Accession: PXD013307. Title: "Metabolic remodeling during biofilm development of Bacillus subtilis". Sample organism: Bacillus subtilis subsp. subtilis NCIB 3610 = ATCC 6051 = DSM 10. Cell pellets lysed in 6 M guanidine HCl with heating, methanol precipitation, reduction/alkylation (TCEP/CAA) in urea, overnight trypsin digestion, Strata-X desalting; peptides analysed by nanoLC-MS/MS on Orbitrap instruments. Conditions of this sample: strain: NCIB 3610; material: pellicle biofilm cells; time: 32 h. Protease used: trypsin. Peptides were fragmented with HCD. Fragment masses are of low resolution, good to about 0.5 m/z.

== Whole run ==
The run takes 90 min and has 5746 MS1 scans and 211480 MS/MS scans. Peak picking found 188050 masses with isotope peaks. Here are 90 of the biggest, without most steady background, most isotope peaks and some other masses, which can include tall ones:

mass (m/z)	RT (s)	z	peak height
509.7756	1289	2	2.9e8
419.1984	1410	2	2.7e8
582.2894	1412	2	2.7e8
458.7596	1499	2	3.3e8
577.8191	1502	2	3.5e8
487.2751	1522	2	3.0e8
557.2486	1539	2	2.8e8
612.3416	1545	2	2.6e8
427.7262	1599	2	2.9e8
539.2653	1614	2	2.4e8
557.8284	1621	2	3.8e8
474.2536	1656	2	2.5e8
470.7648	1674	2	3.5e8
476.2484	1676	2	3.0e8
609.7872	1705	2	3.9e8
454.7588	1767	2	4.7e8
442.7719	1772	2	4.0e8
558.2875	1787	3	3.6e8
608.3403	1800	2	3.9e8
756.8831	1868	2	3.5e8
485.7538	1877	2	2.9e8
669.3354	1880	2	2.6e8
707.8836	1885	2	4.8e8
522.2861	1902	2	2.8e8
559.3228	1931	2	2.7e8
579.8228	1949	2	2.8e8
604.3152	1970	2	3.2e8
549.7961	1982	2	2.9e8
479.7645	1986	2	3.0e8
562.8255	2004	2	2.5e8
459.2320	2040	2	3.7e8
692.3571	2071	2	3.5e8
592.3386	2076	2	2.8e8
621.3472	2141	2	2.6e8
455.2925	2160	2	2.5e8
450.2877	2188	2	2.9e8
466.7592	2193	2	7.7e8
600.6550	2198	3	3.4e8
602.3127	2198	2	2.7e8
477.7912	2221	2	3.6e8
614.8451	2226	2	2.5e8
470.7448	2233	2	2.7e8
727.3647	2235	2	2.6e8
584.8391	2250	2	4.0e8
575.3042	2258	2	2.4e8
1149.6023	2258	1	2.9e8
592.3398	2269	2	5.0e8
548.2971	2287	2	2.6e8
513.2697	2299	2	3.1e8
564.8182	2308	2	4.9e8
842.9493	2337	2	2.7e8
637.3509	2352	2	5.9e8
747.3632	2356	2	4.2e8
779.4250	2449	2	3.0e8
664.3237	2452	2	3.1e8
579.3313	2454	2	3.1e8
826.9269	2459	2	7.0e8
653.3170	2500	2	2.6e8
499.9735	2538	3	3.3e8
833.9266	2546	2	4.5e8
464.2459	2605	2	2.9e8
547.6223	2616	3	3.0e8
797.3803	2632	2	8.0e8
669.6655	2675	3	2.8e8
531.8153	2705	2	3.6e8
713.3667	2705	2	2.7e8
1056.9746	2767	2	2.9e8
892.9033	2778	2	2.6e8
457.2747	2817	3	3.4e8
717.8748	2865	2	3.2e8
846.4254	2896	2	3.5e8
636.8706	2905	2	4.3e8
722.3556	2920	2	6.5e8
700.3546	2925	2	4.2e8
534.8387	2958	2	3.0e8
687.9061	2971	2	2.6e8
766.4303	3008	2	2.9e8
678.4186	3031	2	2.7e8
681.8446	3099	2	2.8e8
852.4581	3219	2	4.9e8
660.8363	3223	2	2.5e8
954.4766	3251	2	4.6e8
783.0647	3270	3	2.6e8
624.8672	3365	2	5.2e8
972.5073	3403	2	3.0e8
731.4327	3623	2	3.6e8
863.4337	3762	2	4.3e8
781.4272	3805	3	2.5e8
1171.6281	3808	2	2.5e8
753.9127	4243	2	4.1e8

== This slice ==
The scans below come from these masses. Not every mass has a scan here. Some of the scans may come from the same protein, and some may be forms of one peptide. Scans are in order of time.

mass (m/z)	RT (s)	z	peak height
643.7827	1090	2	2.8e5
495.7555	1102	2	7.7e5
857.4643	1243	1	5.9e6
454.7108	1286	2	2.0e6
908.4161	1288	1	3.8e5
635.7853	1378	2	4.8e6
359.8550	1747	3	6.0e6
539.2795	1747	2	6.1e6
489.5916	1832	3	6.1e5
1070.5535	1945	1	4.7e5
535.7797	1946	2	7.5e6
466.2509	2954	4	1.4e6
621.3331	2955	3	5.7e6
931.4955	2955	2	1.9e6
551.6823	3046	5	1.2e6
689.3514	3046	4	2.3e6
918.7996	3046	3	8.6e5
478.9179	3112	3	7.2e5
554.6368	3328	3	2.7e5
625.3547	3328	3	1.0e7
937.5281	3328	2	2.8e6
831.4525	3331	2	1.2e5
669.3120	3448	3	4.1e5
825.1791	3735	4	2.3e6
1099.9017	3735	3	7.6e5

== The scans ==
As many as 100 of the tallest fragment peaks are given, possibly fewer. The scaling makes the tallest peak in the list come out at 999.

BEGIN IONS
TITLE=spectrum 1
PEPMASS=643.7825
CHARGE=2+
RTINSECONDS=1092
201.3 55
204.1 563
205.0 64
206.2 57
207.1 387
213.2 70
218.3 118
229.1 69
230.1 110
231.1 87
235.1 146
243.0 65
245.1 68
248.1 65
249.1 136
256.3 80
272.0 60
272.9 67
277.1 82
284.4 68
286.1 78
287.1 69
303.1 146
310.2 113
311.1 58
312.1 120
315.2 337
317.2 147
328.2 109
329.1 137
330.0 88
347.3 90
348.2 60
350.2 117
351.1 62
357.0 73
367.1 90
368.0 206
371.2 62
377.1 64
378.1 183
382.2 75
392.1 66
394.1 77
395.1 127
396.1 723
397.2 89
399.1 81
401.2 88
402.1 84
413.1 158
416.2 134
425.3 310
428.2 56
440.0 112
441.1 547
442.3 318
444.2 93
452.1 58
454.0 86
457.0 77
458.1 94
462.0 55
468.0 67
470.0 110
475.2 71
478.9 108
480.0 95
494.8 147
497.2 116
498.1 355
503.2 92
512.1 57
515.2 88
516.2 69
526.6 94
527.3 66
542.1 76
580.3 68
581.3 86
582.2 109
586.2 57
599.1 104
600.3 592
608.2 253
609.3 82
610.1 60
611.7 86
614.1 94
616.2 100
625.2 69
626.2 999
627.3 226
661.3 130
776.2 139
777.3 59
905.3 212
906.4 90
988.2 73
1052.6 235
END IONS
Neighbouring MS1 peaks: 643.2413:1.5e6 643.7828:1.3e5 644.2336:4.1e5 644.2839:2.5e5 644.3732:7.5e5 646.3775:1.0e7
Peptide call: AYM(+15.99)EDSVQEAK [secure, 99%]
Source protein: DNA polymerase I (polA, O34996)
Ion assignments: {"b5": 626.2, "a2": 207.1, "b5-H2O or y10 2+": 608.2, "y9": 1052.6, "b5 isotope": 627.3, "y8": 905.3, "b2": 235.1, "y7": 776.2, "y3-H2O": 329.1, "y6": 661.3, "y2": 218.3, "y3": 347.3, "y8 isotope": 906.4, "b3": 382.2, "y4": 475.2, "y7 isotope": 777.3}

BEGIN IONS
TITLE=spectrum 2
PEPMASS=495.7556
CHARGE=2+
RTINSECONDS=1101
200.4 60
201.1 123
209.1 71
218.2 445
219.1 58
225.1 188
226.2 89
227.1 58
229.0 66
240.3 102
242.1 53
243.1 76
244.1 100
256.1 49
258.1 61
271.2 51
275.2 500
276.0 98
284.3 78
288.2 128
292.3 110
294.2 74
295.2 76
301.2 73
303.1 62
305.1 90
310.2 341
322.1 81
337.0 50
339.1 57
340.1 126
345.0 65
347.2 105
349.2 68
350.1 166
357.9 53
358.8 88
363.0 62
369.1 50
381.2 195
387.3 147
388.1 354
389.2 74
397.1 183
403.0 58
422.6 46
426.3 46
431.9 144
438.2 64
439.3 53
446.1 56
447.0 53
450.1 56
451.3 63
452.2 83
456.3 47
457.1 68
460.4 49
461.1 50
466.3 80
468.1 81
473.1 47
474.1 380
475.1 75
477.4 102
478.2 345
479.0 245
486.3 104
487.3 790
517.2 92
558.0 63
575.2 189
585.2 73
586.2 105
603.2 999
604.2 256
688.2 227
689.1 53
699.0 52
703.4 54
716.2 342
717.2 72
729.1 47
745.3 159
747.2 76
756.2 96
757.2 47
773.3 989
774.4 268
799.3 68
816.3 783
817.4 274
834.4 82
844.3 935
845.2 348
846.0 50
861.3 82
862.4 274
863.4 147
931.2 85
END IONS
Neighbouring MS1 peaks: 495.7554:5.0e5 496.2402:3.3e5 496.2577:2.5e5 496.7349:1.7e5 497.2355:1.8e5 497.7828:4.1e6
Peptide call: RMGEELGAK [secure, 99%]
Source protein: DNA polymerase I (polA, O34996)
Ion assignments: {"b5": 603.2, "b7": 773.3, "b8": 844.3, "y3": 275.2, "y2": 218.2, "b4": 474.1, "y4": 388.1, "b8 isotope": 845.2, "b6": 716.2, "b7 isotope": 774.4, "b5 isotope": 604.2, "a5": 575.2, "a7": 745.3, "b7 2+": 387.3, "y2-NH3": 201.1, "b5-NH3": 586.2, "b7-NH3": 756.2, "y5": 517.2, "y8": 834.4, "b4 isotope": 475.1, "y4 isotope": 389.2, "b5-H2O": 585.2, "b6 isotope": 717.2, "b4-NH3": 457.1, "b3": 345.0, "y3-NH3": 258.1, "b7-NH3 isotope": 757.2}

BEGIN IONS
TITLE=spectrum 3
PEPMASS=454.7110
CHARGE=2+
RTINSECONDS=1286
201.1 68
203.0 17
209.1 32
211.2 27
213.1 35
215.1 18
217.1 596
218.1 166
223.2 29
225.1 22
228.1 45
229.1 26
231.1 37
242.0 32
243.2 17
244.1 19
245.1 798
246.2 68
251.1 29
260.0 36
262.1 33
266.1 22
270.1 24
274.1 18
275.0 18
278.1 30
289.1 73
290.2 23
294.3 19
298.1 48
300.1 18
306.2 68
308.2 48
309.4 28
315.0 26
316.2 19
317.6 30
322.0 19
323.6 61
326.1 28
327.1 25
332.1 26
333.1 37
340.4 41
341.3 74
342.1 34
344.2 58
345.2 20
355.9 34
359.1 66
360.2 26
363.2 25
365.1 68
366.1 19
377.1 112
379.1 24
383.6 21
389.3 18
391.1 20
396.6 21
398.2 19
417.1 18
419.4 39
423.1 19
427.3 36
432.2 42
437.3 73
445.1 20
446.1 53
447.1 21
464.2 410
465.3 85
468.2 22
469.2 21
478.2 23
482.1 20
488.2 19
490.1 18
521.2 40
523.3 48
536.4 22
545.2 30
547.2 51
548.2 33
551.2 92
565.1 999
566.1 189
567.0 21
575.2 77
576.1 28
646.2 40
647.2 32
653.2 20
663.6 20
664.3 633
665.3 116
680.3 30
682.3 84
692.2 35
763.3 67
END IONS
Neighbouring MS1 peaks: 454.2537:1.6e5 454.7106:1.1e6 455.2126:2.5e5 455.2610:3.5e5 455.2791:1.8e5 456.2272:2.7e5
Peptide call: DEVTSAMR [secure, 99%]
Source protein: DNA polymerase I (polA, O34996)
Ion assignments: {"y5": 565.1, "b2": 245.1, "y6": 664.3, "a2": 217.1, "y4": 464.2, "y5 isotope": 566.1, "y6 isotope": 665.3, "y3": 377.1, "y4 isotope": 465.3, "y2": 306.2, "b3": 344.2, "b3-H2O": 326.1}

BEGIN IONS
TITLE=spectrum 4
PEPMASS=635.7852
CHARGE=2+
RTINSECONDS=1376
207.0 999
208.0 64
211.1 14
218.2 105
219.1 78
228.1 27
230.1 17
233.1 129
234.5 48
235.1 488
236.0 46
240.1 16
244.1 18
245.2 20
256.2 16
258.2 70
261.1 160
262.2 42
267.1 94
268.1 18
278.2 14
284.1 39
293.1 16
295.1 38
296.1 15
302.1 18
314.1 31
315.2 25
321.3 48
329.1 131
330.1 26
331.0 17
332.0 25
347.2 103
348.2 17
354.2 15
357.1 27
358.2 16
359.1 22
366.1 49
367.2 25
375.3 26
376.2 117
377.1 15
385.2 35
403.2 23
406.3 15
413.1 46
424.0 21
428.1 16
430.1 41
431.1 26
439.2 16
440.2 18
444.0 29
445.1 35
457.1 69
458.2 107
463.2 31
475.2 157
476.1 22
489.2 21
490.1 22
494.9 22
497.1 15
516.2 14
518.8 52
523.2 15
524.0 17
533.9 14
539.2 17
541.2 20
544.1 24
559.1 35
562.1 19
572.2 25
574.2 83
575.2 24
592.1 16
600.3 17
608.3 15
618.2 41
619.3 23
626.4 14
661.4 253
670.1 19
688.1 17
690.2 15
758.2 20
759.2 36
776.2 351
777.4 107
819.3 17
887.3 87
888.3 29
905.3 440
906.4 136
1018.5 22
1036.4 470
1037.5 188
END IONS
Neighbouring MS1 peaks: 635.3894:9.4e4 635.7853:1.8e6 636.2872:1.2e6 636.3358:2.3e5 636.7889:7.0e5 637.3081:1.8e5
Compared with scan 1, this peptide measures about 15.99 Da lighter. The peaks in common include scan 1's b2, y2, y3, y4, y6, y7 and y8. Shifted by that mass: scan 1's b3 to 366.1, y9 to 1036.4.
Peptide call: AYMEDSVQEAK [secure, 99%]
Source protein: DNA polymerase I (polA, O34996)
Ion assignments: {"a2": 207.0, "b2": 235.1, "y9": 1036.4, "y8": 905.3, "y7": 776.2, "y6": 661.4, "y9 isotope": 1037.5, "y4": 475.2, "y8 isotope": 906.4, "y3-H2O": 329.1, "y4-NH3": 458.2, "y7 isotope": 777.4, "y2": 218.2, "y3": 347.2, "y8-H2O": 887.3, "y5": 574.2, "y4-H2O": 457.1, "b3": 366.1, "y7-NH3": 759.2, "y5 isotope": 575.2, "y4 isotope": 476.1, "y9-H2O": 1018.5}

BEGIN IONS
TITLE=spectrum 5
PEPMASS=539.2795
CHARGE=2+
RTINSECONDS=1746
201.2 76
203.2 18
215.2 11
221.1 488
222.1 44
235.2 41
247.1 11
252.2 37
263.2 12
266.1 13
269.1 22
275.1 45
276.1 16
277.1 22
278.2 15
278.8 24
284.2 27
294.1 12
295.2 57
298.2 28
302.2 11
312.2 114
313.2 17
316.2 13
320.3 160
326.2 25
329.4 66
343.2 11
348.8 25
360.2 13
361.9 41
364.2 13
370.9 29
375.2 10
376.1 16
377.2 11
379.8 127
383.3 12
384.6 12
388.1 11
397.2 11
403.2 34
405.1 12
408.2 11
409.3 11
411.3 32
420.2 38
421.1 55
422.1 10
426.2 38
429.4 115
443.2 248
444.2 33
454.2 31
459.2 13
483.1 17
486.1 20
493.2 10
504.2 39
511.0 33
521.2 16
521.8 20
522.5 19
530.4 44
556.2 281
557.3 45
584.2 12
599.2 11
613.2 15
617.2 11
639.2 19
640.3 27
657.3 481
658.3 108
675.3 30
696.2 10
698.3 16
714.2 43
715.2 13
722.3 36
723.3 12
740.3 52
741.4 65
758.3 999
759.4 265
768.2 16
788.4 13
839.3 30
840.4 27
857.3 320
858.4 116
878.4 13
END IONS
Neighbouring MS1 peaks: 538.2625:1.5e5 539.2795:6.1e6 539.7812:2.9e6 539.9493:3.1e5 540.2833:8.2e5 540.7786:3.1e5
Peptide call: GYVTTLMHR [secure, 99%]
Source protein: DNA polymerase I (polA, O34996)
Ion assignments: {"y6": 758.3, "b2": 221.1, "y5": 657.3, "y7": 857.3, "y4": 556.2, "y6 isotope": 759.4, "y3": 443.2, "y5-H2O 2+ or b3": 320.3, "y6 2+": 379.8, "y7 isotope": 858.4, "y7 2+": 429.4, "y2": 312.2, "y5 isotope": 658.3, "y2-NH3": 295.2, "b4": 421.1, "y6-H2O": 740.3, "y4 isotope": 557.3, "b5-H2O": 504.2, "y3-NH3": 426.2, "b4-H2O": 403.2, "y3 isotope": 444.2, "y7-H2O": 839.3, "y5-NH3": 640.3, "b4 isotope": 422.1}

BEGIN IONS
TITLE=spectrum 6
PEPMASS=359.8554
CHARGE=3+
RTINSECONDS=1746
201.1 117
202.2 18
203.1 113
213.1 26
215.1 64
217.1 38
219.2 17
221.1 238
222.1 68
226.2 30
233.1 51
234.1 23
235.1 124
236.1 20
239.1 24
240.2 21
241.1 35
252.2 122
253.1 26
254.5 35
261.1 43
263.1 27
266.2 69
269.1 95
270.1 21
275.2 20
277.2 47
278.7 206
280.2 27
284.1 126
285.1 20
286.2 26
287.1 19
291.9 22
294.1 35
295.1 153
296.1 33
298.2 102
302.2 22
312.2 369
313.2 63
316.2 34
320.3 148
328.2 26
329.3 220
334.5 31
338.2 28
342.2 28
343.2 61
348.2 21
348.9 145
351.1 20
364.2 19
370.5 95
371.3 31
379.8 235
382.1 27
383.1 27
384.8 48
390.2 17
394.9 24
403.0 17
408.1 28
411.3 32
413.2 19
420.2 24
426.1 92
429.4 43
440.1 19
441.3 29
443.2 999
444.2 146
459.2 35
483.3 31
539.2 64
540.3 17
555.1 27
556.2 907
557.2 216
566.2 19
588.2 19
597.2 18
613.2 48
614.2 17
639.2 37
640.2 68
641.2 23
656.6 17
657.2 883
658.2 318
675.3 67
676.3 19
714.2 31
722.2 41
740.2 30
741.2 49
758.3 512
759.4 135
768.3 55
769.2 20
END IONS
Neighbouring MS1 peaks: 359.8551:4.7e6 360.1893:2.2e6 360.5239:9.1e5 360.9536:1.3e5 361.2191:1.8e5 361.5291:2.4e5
Same neutral mass as scan 5, at another charge and at about the same time. Shared peaks include that scan's b2, y2, y3, y4, y5, y6 and y6 2+.
Peptide call: GYVTTLMHR [secure, 99%]
Source protein: DNA polymerase I (polA, O34996)
Ion assignments: {"y3": 443.2, "y4": 556.2, "y5": 657.2, "y6": 758.3, "y2": 312.2, "y5 isotope": 658.2, "b2": 221.1, "y6 2+": 379.8, "y5 2+": 329.3, "y4 isotope": 557.2, "y4 2+": 278.7, "y2-NH3": 295.1, "b3 or y5-H2O 2+": 320.3, "y3 isotope": 444.2, "y6 isotope": 759.4, "y3-NH3": 426.1}

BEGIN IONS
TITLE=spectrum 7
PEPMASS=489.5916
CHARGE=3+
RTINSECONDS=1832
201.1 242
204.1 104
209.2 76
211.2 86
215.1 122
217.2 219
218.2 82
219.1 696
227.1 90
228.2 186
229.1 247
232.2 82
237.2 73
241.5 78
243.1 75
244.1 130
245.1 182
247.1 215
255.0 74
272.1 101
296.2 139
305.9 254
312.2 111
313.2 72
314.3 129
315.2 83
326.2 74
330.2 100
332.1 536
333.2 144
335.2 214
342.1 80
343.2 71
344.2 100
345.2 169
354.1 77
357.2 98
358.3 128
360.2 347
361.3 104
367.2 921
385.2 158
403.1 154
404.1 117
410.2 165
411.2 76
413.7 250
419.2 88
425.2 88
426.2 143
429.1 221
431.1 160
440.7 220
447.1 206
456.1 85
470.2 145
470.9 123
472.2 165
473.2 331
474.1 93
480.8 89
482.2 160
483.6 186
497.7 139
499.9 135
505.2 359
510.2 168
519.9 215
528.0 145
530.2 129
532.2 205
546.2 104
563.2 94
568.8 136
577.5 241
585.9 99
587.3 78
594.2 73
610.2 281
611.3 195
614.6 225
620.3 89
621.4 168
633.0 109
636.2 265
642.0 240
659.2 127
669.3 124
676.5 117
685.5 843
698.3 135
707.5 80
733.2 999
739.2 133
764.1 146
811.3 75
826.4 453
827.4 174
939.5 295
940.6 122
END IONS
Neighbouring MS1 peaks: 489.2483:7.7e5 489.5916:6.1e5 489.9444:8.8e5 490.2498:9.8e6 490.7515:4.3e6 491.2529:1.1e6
Peptide call: PSEDVLSEHLGRK [secure, 99%]
Source protein: DNA polymerase I (polA, O34996)
Ion assignments: {"y12 2+": 685.5, "y7": 826.4, "y3": 360.2, "y4": 473.2, "y8": 939.5, "y7 2+": 413.7, "y10 2+": 577.5, "y11 2+": 642.0, "b4": 429.1, "y9 2+": 519.9, "y7 isotope": 827.4, "b5-H2O": 510.2, "y8 2+": 470.2, "b9 2+": 497.7, "y8 isotope": 940.6, "y3 isotope": 361.3, "y4 isotope": 474.1, "y3-H2O": 342.1, "y4 2+": 237.2}

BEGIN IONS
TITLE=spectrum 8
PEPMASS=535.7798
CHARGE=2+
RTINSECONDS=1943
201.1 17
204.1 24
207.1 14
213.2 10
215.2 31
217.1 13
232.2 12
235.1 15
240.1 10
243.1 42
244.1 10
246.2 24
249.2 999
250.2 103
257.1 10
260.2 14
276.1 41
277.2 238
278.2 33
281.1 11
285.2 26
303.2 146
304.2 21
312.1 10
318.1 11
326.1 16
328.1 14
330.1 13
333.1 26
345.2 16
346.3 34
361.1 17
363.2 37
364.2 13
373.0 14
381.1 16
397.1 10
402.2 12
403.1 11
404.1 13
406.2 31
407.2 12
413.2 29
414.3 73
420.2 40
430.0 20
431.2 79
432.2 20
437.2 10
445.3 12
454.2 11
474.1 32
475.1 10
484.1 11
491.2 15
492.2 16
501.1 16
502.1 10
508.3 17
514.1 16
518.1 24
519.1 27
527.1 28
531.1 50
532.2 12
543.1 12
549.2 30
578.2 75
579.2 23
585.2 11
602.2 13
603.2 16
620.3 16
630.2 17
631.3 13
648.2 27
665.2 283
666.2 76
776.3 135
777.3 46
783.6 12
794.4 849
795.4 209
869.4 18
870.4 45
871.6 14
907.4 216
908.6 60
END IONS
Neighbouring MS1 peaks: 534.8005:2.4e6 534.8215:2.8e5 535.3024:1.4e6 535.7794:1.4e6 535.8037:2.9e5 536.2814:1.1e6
Peptide call: YLESFQGVK [secure, 99%]
Source protein: DNA polymerase I (polA, O34996)
Ion assignments: {"a2": 249.2, "y7": 794.4, "y6": 665.2, "b2": 277.2, "y8": 907.4, "y7 isotope": 795.4, "y3": 303.2, "y7-H2O": 776.3, "y4": 431.2, "y6 isotope": 666.2, "y5": 578.2, "y8 isotope": 908.6, "b3": 406.2, "y4-H2O": 413.2, "y6-NH3": 648.2, "y6 2+": 333.1, "y3-H2O": 285.2, "y2": 246.2, "y5 isotope": 579.2, "y4 isotope": 432.2, "b3 isotope": 407.2}

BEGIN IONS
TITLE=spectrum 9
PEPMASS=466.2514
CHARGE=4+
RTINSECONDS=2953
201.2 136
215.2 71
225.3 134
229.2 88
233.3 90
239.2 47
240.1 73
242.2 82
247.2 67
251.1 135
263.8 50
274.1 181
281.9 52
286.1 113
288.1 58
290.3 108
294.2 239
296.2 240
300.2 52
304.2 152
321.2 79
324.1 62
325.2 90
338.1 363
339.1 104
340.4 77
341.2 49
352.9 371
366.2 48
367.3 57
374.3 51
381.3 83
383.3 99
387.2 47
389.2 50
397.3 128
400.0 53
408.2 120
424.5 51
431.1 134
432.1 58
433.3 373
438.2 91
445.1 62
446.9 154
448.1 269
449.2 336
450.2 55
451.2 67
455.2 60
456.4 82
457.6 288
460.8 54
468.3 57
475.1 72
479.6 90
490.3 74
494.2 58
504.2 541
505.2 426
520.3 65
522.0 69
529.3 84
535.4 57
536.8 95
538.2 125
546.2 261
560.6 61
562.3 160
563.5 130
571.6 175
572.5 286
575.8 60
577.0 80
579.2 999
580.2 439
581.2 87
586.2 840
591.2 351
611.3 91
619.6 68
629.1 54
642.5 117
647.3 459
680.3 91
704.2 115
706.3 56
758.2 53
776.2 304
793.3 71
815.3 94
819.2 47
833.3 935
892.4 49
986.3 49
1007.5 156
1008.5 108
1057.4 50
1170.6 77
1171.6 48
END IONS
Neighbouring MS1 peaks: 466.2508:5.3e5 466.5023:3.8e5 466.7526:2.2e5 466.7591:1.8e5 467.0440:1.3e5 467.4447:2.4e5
Peptide call: LADKHDIVDYILQYR [secure, 99%]
Source protein: DNA polymerase I (polA, O34996)
Ion assignments: {"y4": 579.2, "b10 2+": 586.2, "b9 2+": 504.2, "y4 isotope": 580.2, "y2": 338.1, "y3-NH3": 449.2, "y3-H2O": 448.1, "y4-NH3": 562.3, "b9": 1007.5, "b8 2+": 446.9, "b7 2+": 397.3, "b11 2+": 642.5, "y4 2+": 290.3, "b9 isotope": 1008.5, "b6": 680.3, "y2-NH3": 321.2, "b10": 1170.6, "b7": 793.3, "y8 2+": 535.4, "y3-NH3 isotope": 450.2, "b3": 300.2, "b8": 892.4, "b10 isotope": 1171.6}

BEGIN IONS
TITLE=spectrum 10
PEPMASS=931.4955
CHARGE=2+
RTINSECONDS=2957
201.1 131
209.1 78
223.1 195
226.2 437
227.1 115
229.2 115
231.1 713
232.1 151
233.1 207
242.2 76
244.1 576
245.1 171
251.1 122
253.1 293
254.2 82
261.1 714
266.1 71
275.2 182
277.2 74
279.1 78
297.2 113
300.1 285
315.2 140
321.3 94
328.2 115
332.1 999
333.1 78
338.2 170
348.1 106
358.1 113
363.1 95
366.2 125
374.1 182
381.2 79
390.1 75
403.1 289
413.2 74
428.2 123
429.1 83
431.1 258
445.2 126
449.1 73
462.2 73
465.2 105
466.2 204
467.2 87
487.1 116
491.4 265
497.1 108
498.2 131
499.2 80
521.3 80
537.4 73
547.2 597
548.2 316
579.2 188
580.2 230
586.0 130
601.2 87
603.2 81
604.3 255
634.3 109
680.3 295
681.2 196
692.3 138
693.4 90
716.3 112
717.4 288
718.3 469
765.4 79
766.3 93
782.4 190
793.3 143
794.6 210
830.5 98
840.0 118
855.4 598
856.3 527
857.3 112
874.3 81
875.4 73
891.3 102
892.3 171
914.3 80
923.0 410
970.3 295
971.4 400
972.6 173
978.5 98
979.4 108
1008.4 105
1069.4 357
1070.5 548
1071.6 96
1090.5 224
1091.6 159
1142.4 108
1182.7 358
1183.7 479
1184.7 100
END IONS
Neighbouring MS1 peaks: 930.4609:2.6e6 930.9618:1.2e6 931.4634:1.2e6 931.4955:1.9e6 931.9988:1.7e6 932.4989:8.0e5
The same neutral mass as scan 9, in a different charge state and at about the same time. The peaks in common include that scan's b3, b6, b7, b8, y2 and y4.
Peptide call: LADKHDIVDYILQYR [secure, 99%]
Source protein: DNA polymerase I (polA, O34996)
Ion assignments: {"y6": 855.4, "b5-H2O": 547.2, "y11 2+": 718.3, "y9": 1182.7, "y8": 1069.4, "y7": 970.3, "b6": 680.3, "b3": 300.1, "y3": 466.2, "y4": 579.2, "b8": 892.3, "y2": 338.2, "b7": 793.3, "y5": 692.3, "b4": 428.2, "y3 isotope": 467.2, "b8-H2O": 874.3, "a7": 765.4, "y3-NH3": 449.1, "a5": 537.4}

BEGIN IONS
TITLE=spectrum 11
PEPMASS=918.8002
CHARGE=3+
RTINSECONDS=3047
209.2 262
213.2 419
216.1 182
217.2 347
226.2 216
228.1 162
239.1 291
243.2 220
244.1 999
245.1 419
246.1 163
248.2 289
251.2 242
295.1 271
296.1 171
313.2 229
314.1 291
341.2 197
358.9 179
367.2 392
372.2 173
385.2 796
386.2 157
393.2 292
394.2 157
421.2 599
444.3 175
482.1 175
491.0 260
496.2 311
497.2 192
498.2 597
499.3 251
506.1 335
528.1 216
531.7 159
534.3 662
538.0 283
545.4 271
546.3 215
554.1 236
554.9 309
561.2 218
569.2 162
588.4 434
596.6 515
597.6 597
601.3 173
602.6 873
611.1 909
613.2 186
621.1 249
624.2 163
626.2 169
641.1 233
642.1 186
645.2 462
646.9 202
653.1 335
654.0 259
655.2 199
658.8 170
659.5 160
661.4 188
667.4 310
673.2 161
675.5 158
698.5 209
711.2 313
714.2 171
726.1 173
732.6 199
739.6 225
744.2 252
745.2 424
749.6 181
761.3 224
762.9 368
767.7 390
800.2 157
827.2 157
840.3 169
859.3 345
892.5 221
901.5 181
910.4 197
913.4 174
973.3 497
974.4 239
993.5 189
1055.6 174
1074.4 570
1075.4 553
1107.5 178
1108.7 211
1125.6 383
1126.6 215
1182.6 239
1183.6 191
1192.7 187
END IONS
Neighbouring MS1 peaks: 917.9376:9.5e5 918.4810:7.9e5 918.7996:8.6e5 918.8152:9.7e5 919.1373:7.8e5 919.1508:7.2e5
Peptide call: VLAHISKDENLIEAFTNDMDIHTK [secure, 99%]
Source protein: DNA polymerase I (polA, O34996)
Ion assignments: {"y3": 385.2, "b5": 534.3, "b4": 421.2, "y4": 498.2, "y9": 1074.4, "y8": 973.3, "b2": 213.2, "y13 2+ or b14 2+": 767.7, "y7": 859.3, "y12 2+": 711.2, "b12 2+": 667.4, "a4": 393.2, "y2": 248.2, "y6": 744.2, "y4 isotope": 499.3, "y8 isotope": 974.4, "y11 2+": 646.9, "b9": 993.5, "a11": 1192.7, "y5": 613.2, "b10": 1107.5, "y3 isotope": 386.2}

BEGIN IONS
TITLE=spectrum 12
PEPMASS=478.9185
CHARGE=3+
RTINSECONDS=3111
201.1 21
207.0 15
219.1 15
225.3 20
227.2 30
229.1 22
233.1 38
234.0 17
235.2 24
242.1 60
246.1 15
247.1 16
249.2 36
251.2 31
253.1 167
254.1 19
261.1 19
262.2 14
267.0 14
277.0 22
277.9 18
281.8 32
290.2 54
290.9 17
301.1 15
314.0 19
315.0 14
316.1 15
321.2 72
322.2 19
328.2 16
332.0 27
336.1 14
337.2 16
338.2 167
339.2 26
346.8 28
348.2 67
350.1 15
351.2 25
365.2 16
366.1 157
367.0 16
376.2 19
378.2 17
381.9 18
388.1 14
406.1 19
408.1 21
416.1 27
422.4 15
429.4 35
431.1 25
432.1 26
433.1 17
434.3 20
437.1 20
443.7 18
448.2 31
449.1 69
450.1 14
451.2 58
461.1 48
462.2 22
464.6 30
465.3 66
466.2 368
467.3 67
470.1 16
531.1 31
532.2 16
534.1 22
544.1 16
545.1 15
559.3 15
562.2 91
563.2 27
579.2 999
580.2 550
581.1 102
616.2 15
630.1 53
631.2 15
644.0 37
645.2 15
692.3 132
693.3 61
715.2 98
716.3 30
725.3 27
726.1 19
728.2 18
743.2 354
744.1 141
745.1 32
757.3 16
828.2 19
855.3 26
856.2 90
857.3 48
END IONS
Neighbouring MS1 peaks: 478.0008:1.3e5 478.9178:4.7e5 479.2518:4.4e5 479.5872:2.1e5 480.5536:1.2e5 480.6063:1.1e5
Compared with scan 10, the neutral mass is about 427.24 Da lighter. The peaks in common include that scan's y3, y4, y5 and y6. Shifted by that mass: that scan's b6 to 253.1 (b2 here), b7 to 366.1 (b3 here), b8 to 465.3 (b4 here).
Peptide call: HDIVDYILQYR [secure, 99%]
Source protein: DNA polymerase I (polA, O34996)
Ion assignments: {"y4": 579.2, "y3": 466.2, "b6": 743.2, "b2": 253.1, "y2 or a3": 338.2, "b3": 366.1, "b6 isotope": 744.1, "y5": 692.3, "y4-NH3 or b5-H2O": 562.2, "b7": 856.2, "y3 isotope": 467.3, "b4": 465.3, "y5 isotope": 693.3, "b7 isotope": 857.3, "y5 2+": 346.8, "y6": 855.3, "b3 isotope": 367.0}

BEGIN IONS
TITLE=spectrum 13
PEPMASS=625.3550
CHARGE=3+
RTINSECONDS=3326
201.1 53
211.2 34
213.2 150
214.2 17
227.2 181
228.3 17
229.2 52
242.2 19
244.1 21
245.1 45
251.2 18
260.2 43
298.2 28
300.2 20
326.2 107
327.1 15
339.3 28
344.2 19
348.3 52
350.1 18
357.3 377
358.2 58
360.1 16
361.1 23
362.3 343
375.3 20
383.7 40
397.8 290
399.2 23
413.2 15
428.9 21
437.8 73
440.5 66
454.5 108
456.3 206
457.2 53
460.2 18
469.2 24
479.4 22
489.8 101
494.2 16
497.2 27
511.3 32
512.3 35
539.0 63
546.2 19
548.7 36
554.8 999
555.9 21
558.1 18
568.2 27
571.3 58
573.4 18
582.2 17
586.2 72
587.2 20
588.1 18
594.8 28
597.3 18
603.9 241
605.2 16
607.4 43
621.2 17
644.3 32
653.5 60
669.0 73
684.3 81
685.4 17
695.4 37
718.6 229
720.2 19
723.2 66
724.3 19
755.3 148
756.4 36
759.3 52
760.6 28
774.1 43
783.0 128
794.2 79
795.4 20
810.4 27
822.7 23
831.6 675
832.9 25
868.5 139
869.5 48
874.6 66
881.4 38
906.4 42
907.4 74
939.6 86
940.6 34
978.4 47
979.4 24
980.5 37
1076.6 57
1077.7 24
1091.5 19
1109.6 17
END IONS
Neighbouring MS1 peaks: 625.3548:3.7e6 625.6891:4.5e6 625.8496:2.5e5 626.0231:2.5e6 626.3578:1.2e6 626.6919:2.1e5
Peptide call: LVPEVMEHALALDVPLK [secure, 99%]
Source protein: DNA polymerase I (polA, O34996)
Ion assignments: {"y15 3+": 554.8, "y15 2+": 831.6, "y3": 357.3, "y13 2+": 718.6, "y4": 456.3, "b2": 213.2, "y7": 755.3, "y8": 868.5, "y14 2+": 783.0, "y9": 939.6, "y6": 684.3, "y12 2+": 669.0, "y10 2+": 539.0, "y5": 571.3, "y3 isotope": 358.2, "y10": 1076.6, "y4 isotope": 457.2, "y8 isotope": 869.5, "y2": 260.2, "y7 isotope": 756.4, "y9 isotope": 940.6, "y10 isotope": 1077.7, "y6 isotope": 685.4}

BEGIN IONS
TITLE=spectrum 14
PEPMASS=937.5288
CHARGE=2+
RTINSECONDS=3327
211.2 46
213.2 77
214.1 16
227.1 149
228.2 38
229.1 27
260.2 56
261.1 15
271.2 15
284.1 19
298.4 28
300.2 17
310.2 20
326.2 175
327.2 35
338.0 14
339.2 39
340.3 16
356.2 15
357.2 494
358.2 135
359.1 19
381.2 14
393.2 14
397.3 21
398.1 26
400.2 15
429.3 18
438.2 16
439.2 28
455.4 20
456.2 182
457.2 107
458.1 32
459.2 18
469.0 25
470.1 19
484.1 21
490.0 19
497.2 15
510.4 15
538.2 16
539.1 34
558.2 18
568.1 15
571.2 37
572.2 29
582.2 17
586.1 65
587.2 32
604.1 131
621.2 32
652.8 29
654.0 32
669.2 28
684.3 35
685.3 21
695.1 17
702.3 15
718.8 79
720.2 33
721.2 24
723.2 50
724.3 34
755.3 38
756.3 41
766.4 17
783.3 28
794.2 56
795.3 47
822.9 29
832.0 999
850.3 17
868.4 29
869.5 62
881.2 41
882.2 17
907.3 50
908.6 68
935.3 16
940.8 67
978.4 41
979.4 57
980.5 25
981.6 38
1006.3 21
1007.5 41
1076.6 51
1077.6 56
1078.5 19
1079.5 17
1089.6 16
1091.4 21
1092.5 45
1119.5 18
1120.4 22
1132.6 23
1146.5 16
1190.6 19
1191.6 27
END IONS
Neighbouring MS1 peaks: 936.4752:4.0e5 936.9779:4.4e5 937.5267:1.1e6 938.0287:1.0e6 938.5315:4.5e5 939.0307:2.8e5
Same neutral mass as scan 13, at another charge and at about the same time. The peaks in common include scan 13's b2, y2, y3, y4, y6, y7, y8 and y10.
Peptide call: LVPEVMEHALALDVPLK [secure, 99%]
Source protein: DNA polymerase I (polA, O34996)
Ion assignments: {"y3": 357.2, "y4": 456.2, "y3 isotope": 358.2, "b2": 213.2, "y2": 260.2, "y10": 1076.6, "a9": 978.4, "y3-H2O": 339.2, "y7": 755.3, "y6": 684.3, "y8": 868.4, "b3": 310.2}

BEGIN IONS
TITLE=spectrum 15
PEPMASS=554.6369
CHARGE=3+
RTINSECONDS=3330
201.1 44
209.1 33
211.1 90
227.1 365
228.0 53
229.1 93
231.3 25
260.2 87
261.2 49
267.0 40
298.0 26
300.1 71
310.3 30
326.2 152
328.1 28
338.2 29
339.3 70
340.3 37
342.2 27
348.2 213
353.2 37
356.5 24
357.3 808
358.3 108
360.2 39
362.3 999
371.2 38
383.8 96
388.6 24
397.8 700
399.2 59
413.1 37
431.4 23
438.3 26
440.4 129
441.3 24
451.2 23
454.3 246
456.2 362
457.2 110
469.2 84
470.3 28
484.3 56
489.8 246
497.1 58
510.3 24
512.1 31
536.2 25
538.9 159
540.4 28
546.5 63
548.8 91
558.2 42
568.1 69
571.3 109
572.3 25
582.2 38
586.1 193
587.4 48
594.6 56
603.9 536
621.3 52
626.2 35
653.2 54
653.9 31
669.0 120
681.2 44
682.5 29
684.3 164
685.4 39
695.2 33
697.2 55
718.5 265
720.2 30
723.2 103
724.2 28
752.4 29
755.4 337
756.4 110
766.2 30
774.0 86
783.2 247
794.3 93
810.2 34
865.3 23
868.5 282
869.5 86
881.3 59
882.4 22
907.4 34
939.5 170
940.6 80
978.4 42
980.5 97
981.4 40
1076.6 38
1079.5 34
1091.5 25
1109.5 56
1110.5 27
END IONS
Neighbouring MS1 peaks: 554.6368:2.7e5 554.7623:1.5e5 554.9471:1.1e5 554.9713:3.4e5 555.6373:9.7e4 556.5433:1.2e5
Against scan 14, this peptide measures about 212.15 Da lighter. The two peak together, so the shorter may have broken off the longer in the ion source. Shared peaks include scan 14's y2, y3, y4, y6, y7, y8 and y10.
Peptide call: PEVMEHALALDVPLK [secure, 99%]
Source protein: DNA polymerase I (polA, O34996)
Ion assignments: {"b6 2+": 362.3, "y3": 357.3, "b7 2+": 397.8, "b11 2+": 603.9, "b2": 227.1, "y4": 456.2, "y7": 755.4, "y8": 868.5, "y13 2+": 718.5, "y14 2+": 783.2, "b9 2+": 489.8, "b8 2+": 454.3, "b5": 586.1, "y9": 939.5, "y6": 684.3, "y10 2+": 538.9, "b3": 326.2, "y12 2+": 669.0, "y7 isotope": 756.4, "y5": 571.3, "y3 isotope": 358.3, "b6": 723.2, "b4 2+ or y4 2+": 229.1, "b7": 794.3, "precursor-H2O 3+": 548.8, "y2": 260.2, "y8 isotope": 869.5, "y14-H2O 2+": 774.0, "y9 isotope": 940.6, "b9": 978.4, "y6 isotope": 685.4, "y10": 1076.6, "b8": 907.4, "b6 isotope": 724.2, "y4-H2O": 438.3, "b10": 1091.5, "y5 isotope": 572.3}

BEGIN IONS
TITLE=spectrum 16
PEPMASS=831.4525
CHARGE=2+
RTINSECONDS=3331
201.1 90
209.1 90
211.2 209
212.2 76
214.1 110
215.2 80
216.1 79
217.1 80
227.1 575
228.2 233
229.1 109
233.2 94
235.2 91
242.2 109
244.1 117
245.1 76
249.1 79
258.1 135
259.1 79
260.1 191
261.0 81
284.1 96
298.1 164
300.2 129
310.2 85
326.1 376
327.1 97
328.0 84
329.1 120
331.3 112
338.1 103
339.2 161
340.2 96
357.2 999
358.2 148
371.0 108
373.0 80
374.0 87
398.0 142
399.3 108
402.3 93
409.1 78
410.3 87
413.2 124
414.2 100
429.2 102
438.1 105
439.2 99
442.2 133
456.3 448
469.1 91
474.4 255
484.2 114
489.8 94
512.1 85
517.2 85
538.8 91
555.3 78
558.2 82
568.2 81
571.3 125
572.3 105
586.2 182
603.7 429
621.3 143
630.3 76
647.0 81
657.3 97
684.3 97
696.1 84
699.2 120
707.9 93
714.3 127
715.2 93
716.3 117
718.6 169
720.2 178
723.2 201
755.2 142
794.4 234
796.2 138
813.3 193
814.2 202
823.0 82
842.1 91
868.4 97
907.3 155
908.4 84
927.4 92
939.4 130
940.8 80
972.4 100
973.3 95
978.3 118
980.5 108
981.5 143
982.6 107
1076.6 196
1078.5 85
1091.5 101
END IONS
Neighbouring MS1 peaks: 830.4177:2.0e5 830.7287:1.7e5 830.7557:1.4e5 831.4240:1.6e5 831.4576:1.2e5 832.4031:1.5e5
The same neutral mass as scan 15, in a different charge state and at about the same time. The peaks in common include scan 15's b10, y2, y3, y4, y5, y6, y9 and y10.
Peptide call: PEVMEHALALDVPLK [secure, 99%]
Source protein: DNA polymerase I (polA, O34996)
Ion assignments: {"y3": 357.2, "b2": 227.1, "y4": 456.3, "y11 2+ or b11 2+": 603.7, "b3": 326.1, "b7": 794.4, "b6": 723.2, "y10": 1076.6, "y2": 260.1, "b5": 586.2, "a3": 298.1, "y3-H2O": 339.2, "y3 isotope": 358.2, "y9": 939.4, "y5": 571.3, "y2-H2O": 242.2, "a4": 429.2, "b10": 1091.5, "y6": 684.3, "b2-H2O": 209.1, "a5": 558.2, "b5-H2O": 568.2}

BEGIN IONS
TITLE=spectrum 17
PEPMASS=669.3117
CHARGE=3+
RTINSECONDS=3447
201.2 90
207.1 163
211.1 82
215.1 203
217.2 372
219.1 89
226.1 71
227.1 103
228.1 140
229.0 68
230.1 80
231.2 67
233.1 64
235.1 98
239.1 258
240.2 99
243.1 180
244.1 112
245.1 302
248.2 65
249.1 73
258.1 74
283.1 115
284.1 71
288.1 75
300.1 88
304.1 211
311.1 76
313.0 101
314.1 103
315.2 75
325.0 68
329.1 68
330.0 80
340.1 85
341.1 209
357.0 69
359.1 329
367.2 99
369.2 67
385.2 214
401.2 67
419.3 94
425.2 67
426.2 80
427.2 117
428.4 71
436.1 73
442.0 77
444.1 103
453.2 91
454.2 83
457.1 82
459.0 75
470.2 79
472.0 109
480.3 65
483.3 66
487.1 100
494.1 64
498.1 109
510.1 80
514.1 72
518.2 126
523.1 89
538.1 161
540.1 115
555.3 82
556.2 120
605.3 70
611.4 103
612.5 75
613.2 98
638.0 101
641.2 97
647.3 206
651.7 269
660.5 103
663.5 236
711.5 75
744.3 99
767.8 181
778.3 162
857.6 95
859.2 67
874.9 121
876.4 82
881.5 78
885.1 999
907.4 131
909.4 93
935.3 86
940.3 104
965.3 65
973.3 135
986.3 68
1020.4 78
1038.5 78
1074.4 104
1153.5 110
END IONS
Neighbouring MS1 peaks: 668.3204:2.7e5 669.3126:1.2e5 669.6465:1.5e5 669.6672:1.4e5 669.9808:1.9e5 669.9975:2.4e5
Relative to scan 11, the neutral mass is about 748.47 Da lighter. The peaks in common include that scan's y4, y5, y6, y7, y8, y9, y11 2+ and y12 2+. Moved by the same mass: scan 11's b9 to 245.1 (b2 here), b10 to 359.1 (b3 here).
Peptide call: DENLIEAFTNDMDIHTK [secure, 99%]
Source protein: DNA polymerase I (polA, O34996)
Ion assignments: {"a2": 217.2, "b3": 359.1, "b2": 245.1, "precursor-H2O 3+": 663.5, "y3": 385.2, "b3-H2O": 341.1, "y11 2+": 647.3, "y13 2+": 767.8, "y9 2+": 538.1, "y8": 973.3, "b4": 472.0, "y4": 498.1, "y9": 1074.4, "y10 2+": 611.4, "b2-H2O": 227.1, "y8 2+": 487.1, "y3-H2O": 367.2, "y6": 744.3, "y5": 613.2, "y2-H2O": 230.1, "y15 2+": 881.5, "y12 2+": 711.5, "y7": 859.2, "y2": 248.2, "y4-H2O": 480.3}

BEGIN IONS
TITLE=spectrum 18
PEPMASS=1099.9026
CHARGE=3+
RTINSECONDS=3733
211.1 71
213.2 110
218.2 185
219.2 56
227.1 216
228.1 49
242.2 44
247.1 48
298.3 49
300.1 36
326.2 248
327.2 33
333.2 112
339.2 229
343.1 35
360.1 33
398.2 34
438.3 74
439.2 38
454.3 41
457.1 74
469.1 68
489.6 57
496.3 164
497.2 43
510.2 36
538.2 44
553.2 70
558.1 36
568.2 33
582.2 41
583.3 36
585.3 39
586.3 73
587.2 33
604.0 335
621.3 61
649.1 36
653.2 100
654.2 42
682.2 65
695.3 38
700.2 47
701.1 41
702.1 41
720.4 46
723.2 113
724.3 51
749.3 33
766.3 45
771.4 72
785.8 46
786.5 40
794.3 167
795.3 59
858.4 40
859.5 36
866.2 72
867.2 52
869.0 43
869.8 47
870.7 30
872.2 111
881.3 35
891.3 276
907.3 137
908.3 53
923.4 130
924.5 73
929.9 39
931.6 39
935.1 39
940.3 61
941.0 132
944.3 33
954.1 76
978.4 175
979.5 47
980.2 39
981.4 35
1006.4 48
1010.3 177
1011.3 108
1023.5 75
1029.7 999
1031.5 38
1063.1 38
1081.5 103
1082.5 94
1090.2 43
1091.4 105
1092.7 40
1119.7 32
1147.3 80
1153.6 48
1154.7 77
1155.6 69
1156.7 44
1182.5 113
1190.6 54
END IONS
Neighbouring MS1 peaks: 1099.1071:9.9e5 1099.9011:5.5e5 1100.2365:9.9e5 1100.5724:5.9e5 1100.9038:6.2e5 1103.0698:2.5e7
Peptide call: LVPEVMEHALALDVPLKVDFASGPSWYDAK [secure, 99%]
Source protein: DNA polymerase I (polA, O34996)
Ion assignments: {"y28 3+": 1029.7, "y16 2+": 891.3, "y2": 218.2, "y9": 1010.3, "b18 2+ or a9": 978.4, "y4": 496.3, "y8": 923.4, "y22 2+": 1182.5, "y3": 333.2, "b2": 213.2, "y9 isotope": 1011.3, "y10": 1081.5, "y8 isotope": 924.5, "b11": 1190.6, "y4 isotope": 497.2}

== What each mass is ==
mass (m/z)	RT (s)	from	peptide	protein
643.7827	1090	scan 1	AYM(+15.99)EDSVQEAK	polA
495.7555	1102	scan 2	RMGEELGAK	polA
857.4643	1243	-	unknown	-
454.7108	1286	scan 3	DEVTSAMR	polA
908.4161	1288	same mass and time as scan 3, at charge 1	DEVTSAMR	polA
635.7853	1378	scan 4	AYMEDSVQEAK	polA
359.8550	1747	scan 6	GYVTTLMHR	polA
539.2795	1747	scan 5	GYVTTLMHR	polA
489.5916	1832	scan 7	PSEDVLSEHLGRK	polA
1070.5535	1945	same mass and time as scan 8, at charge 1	YLESFQGVK	polA
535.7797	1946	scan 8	YLESFQGVK	polA
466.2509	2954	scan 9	LADKHDIVDYILQYR	polA
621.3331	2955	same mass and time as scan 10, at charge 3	LADKHDIVDYILQYR	polA
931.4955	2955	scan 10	LADKHDIVDYILQYR	polA
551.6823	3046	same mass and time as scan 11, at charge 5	VLAHISKDENLIEAFTNDMDIHTK	polA
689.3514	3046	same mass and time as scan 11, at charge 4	VLAHISKDENLIEAFTNDMDIHTK	polA
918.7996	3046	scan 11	VLAHISKDENLIEAFTNDMDIHTK	polA
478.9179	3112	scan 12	HDIVDYILQYR	polA
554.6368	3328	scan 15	PEVMEHALALDVPLK	polA
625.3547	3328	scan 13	LVPEVMEHALALDVPLK	polA
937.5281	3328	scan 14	LVPEVMEHALALDVPLK	polA
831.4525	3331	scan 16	PEVMEHALALDVPLK	polA
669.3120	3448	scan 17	DENLIEAFTNDMDIHTK	polA
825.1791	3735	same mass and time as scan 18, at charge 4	LVPEVMEHALALDVPLKVDFASGPSWYDAK	polA
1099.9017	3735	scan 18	LVPEVMEHALALDVPLKVDFASGPSWYDAK	polA

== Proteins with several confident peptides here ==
- Scans 1, 2, 3, 4, 5, 6, 7, 8, 9, 10, 11, 12, 13, 14, 15, 16, 17 and 18: 13 peptides of DNA polymerase I (polA, O34996). These scans cover residues 442-454, 506-514, 568-582, 665-688, 699-706, 743-762, 765-773 and 851-880 of its 880 residues.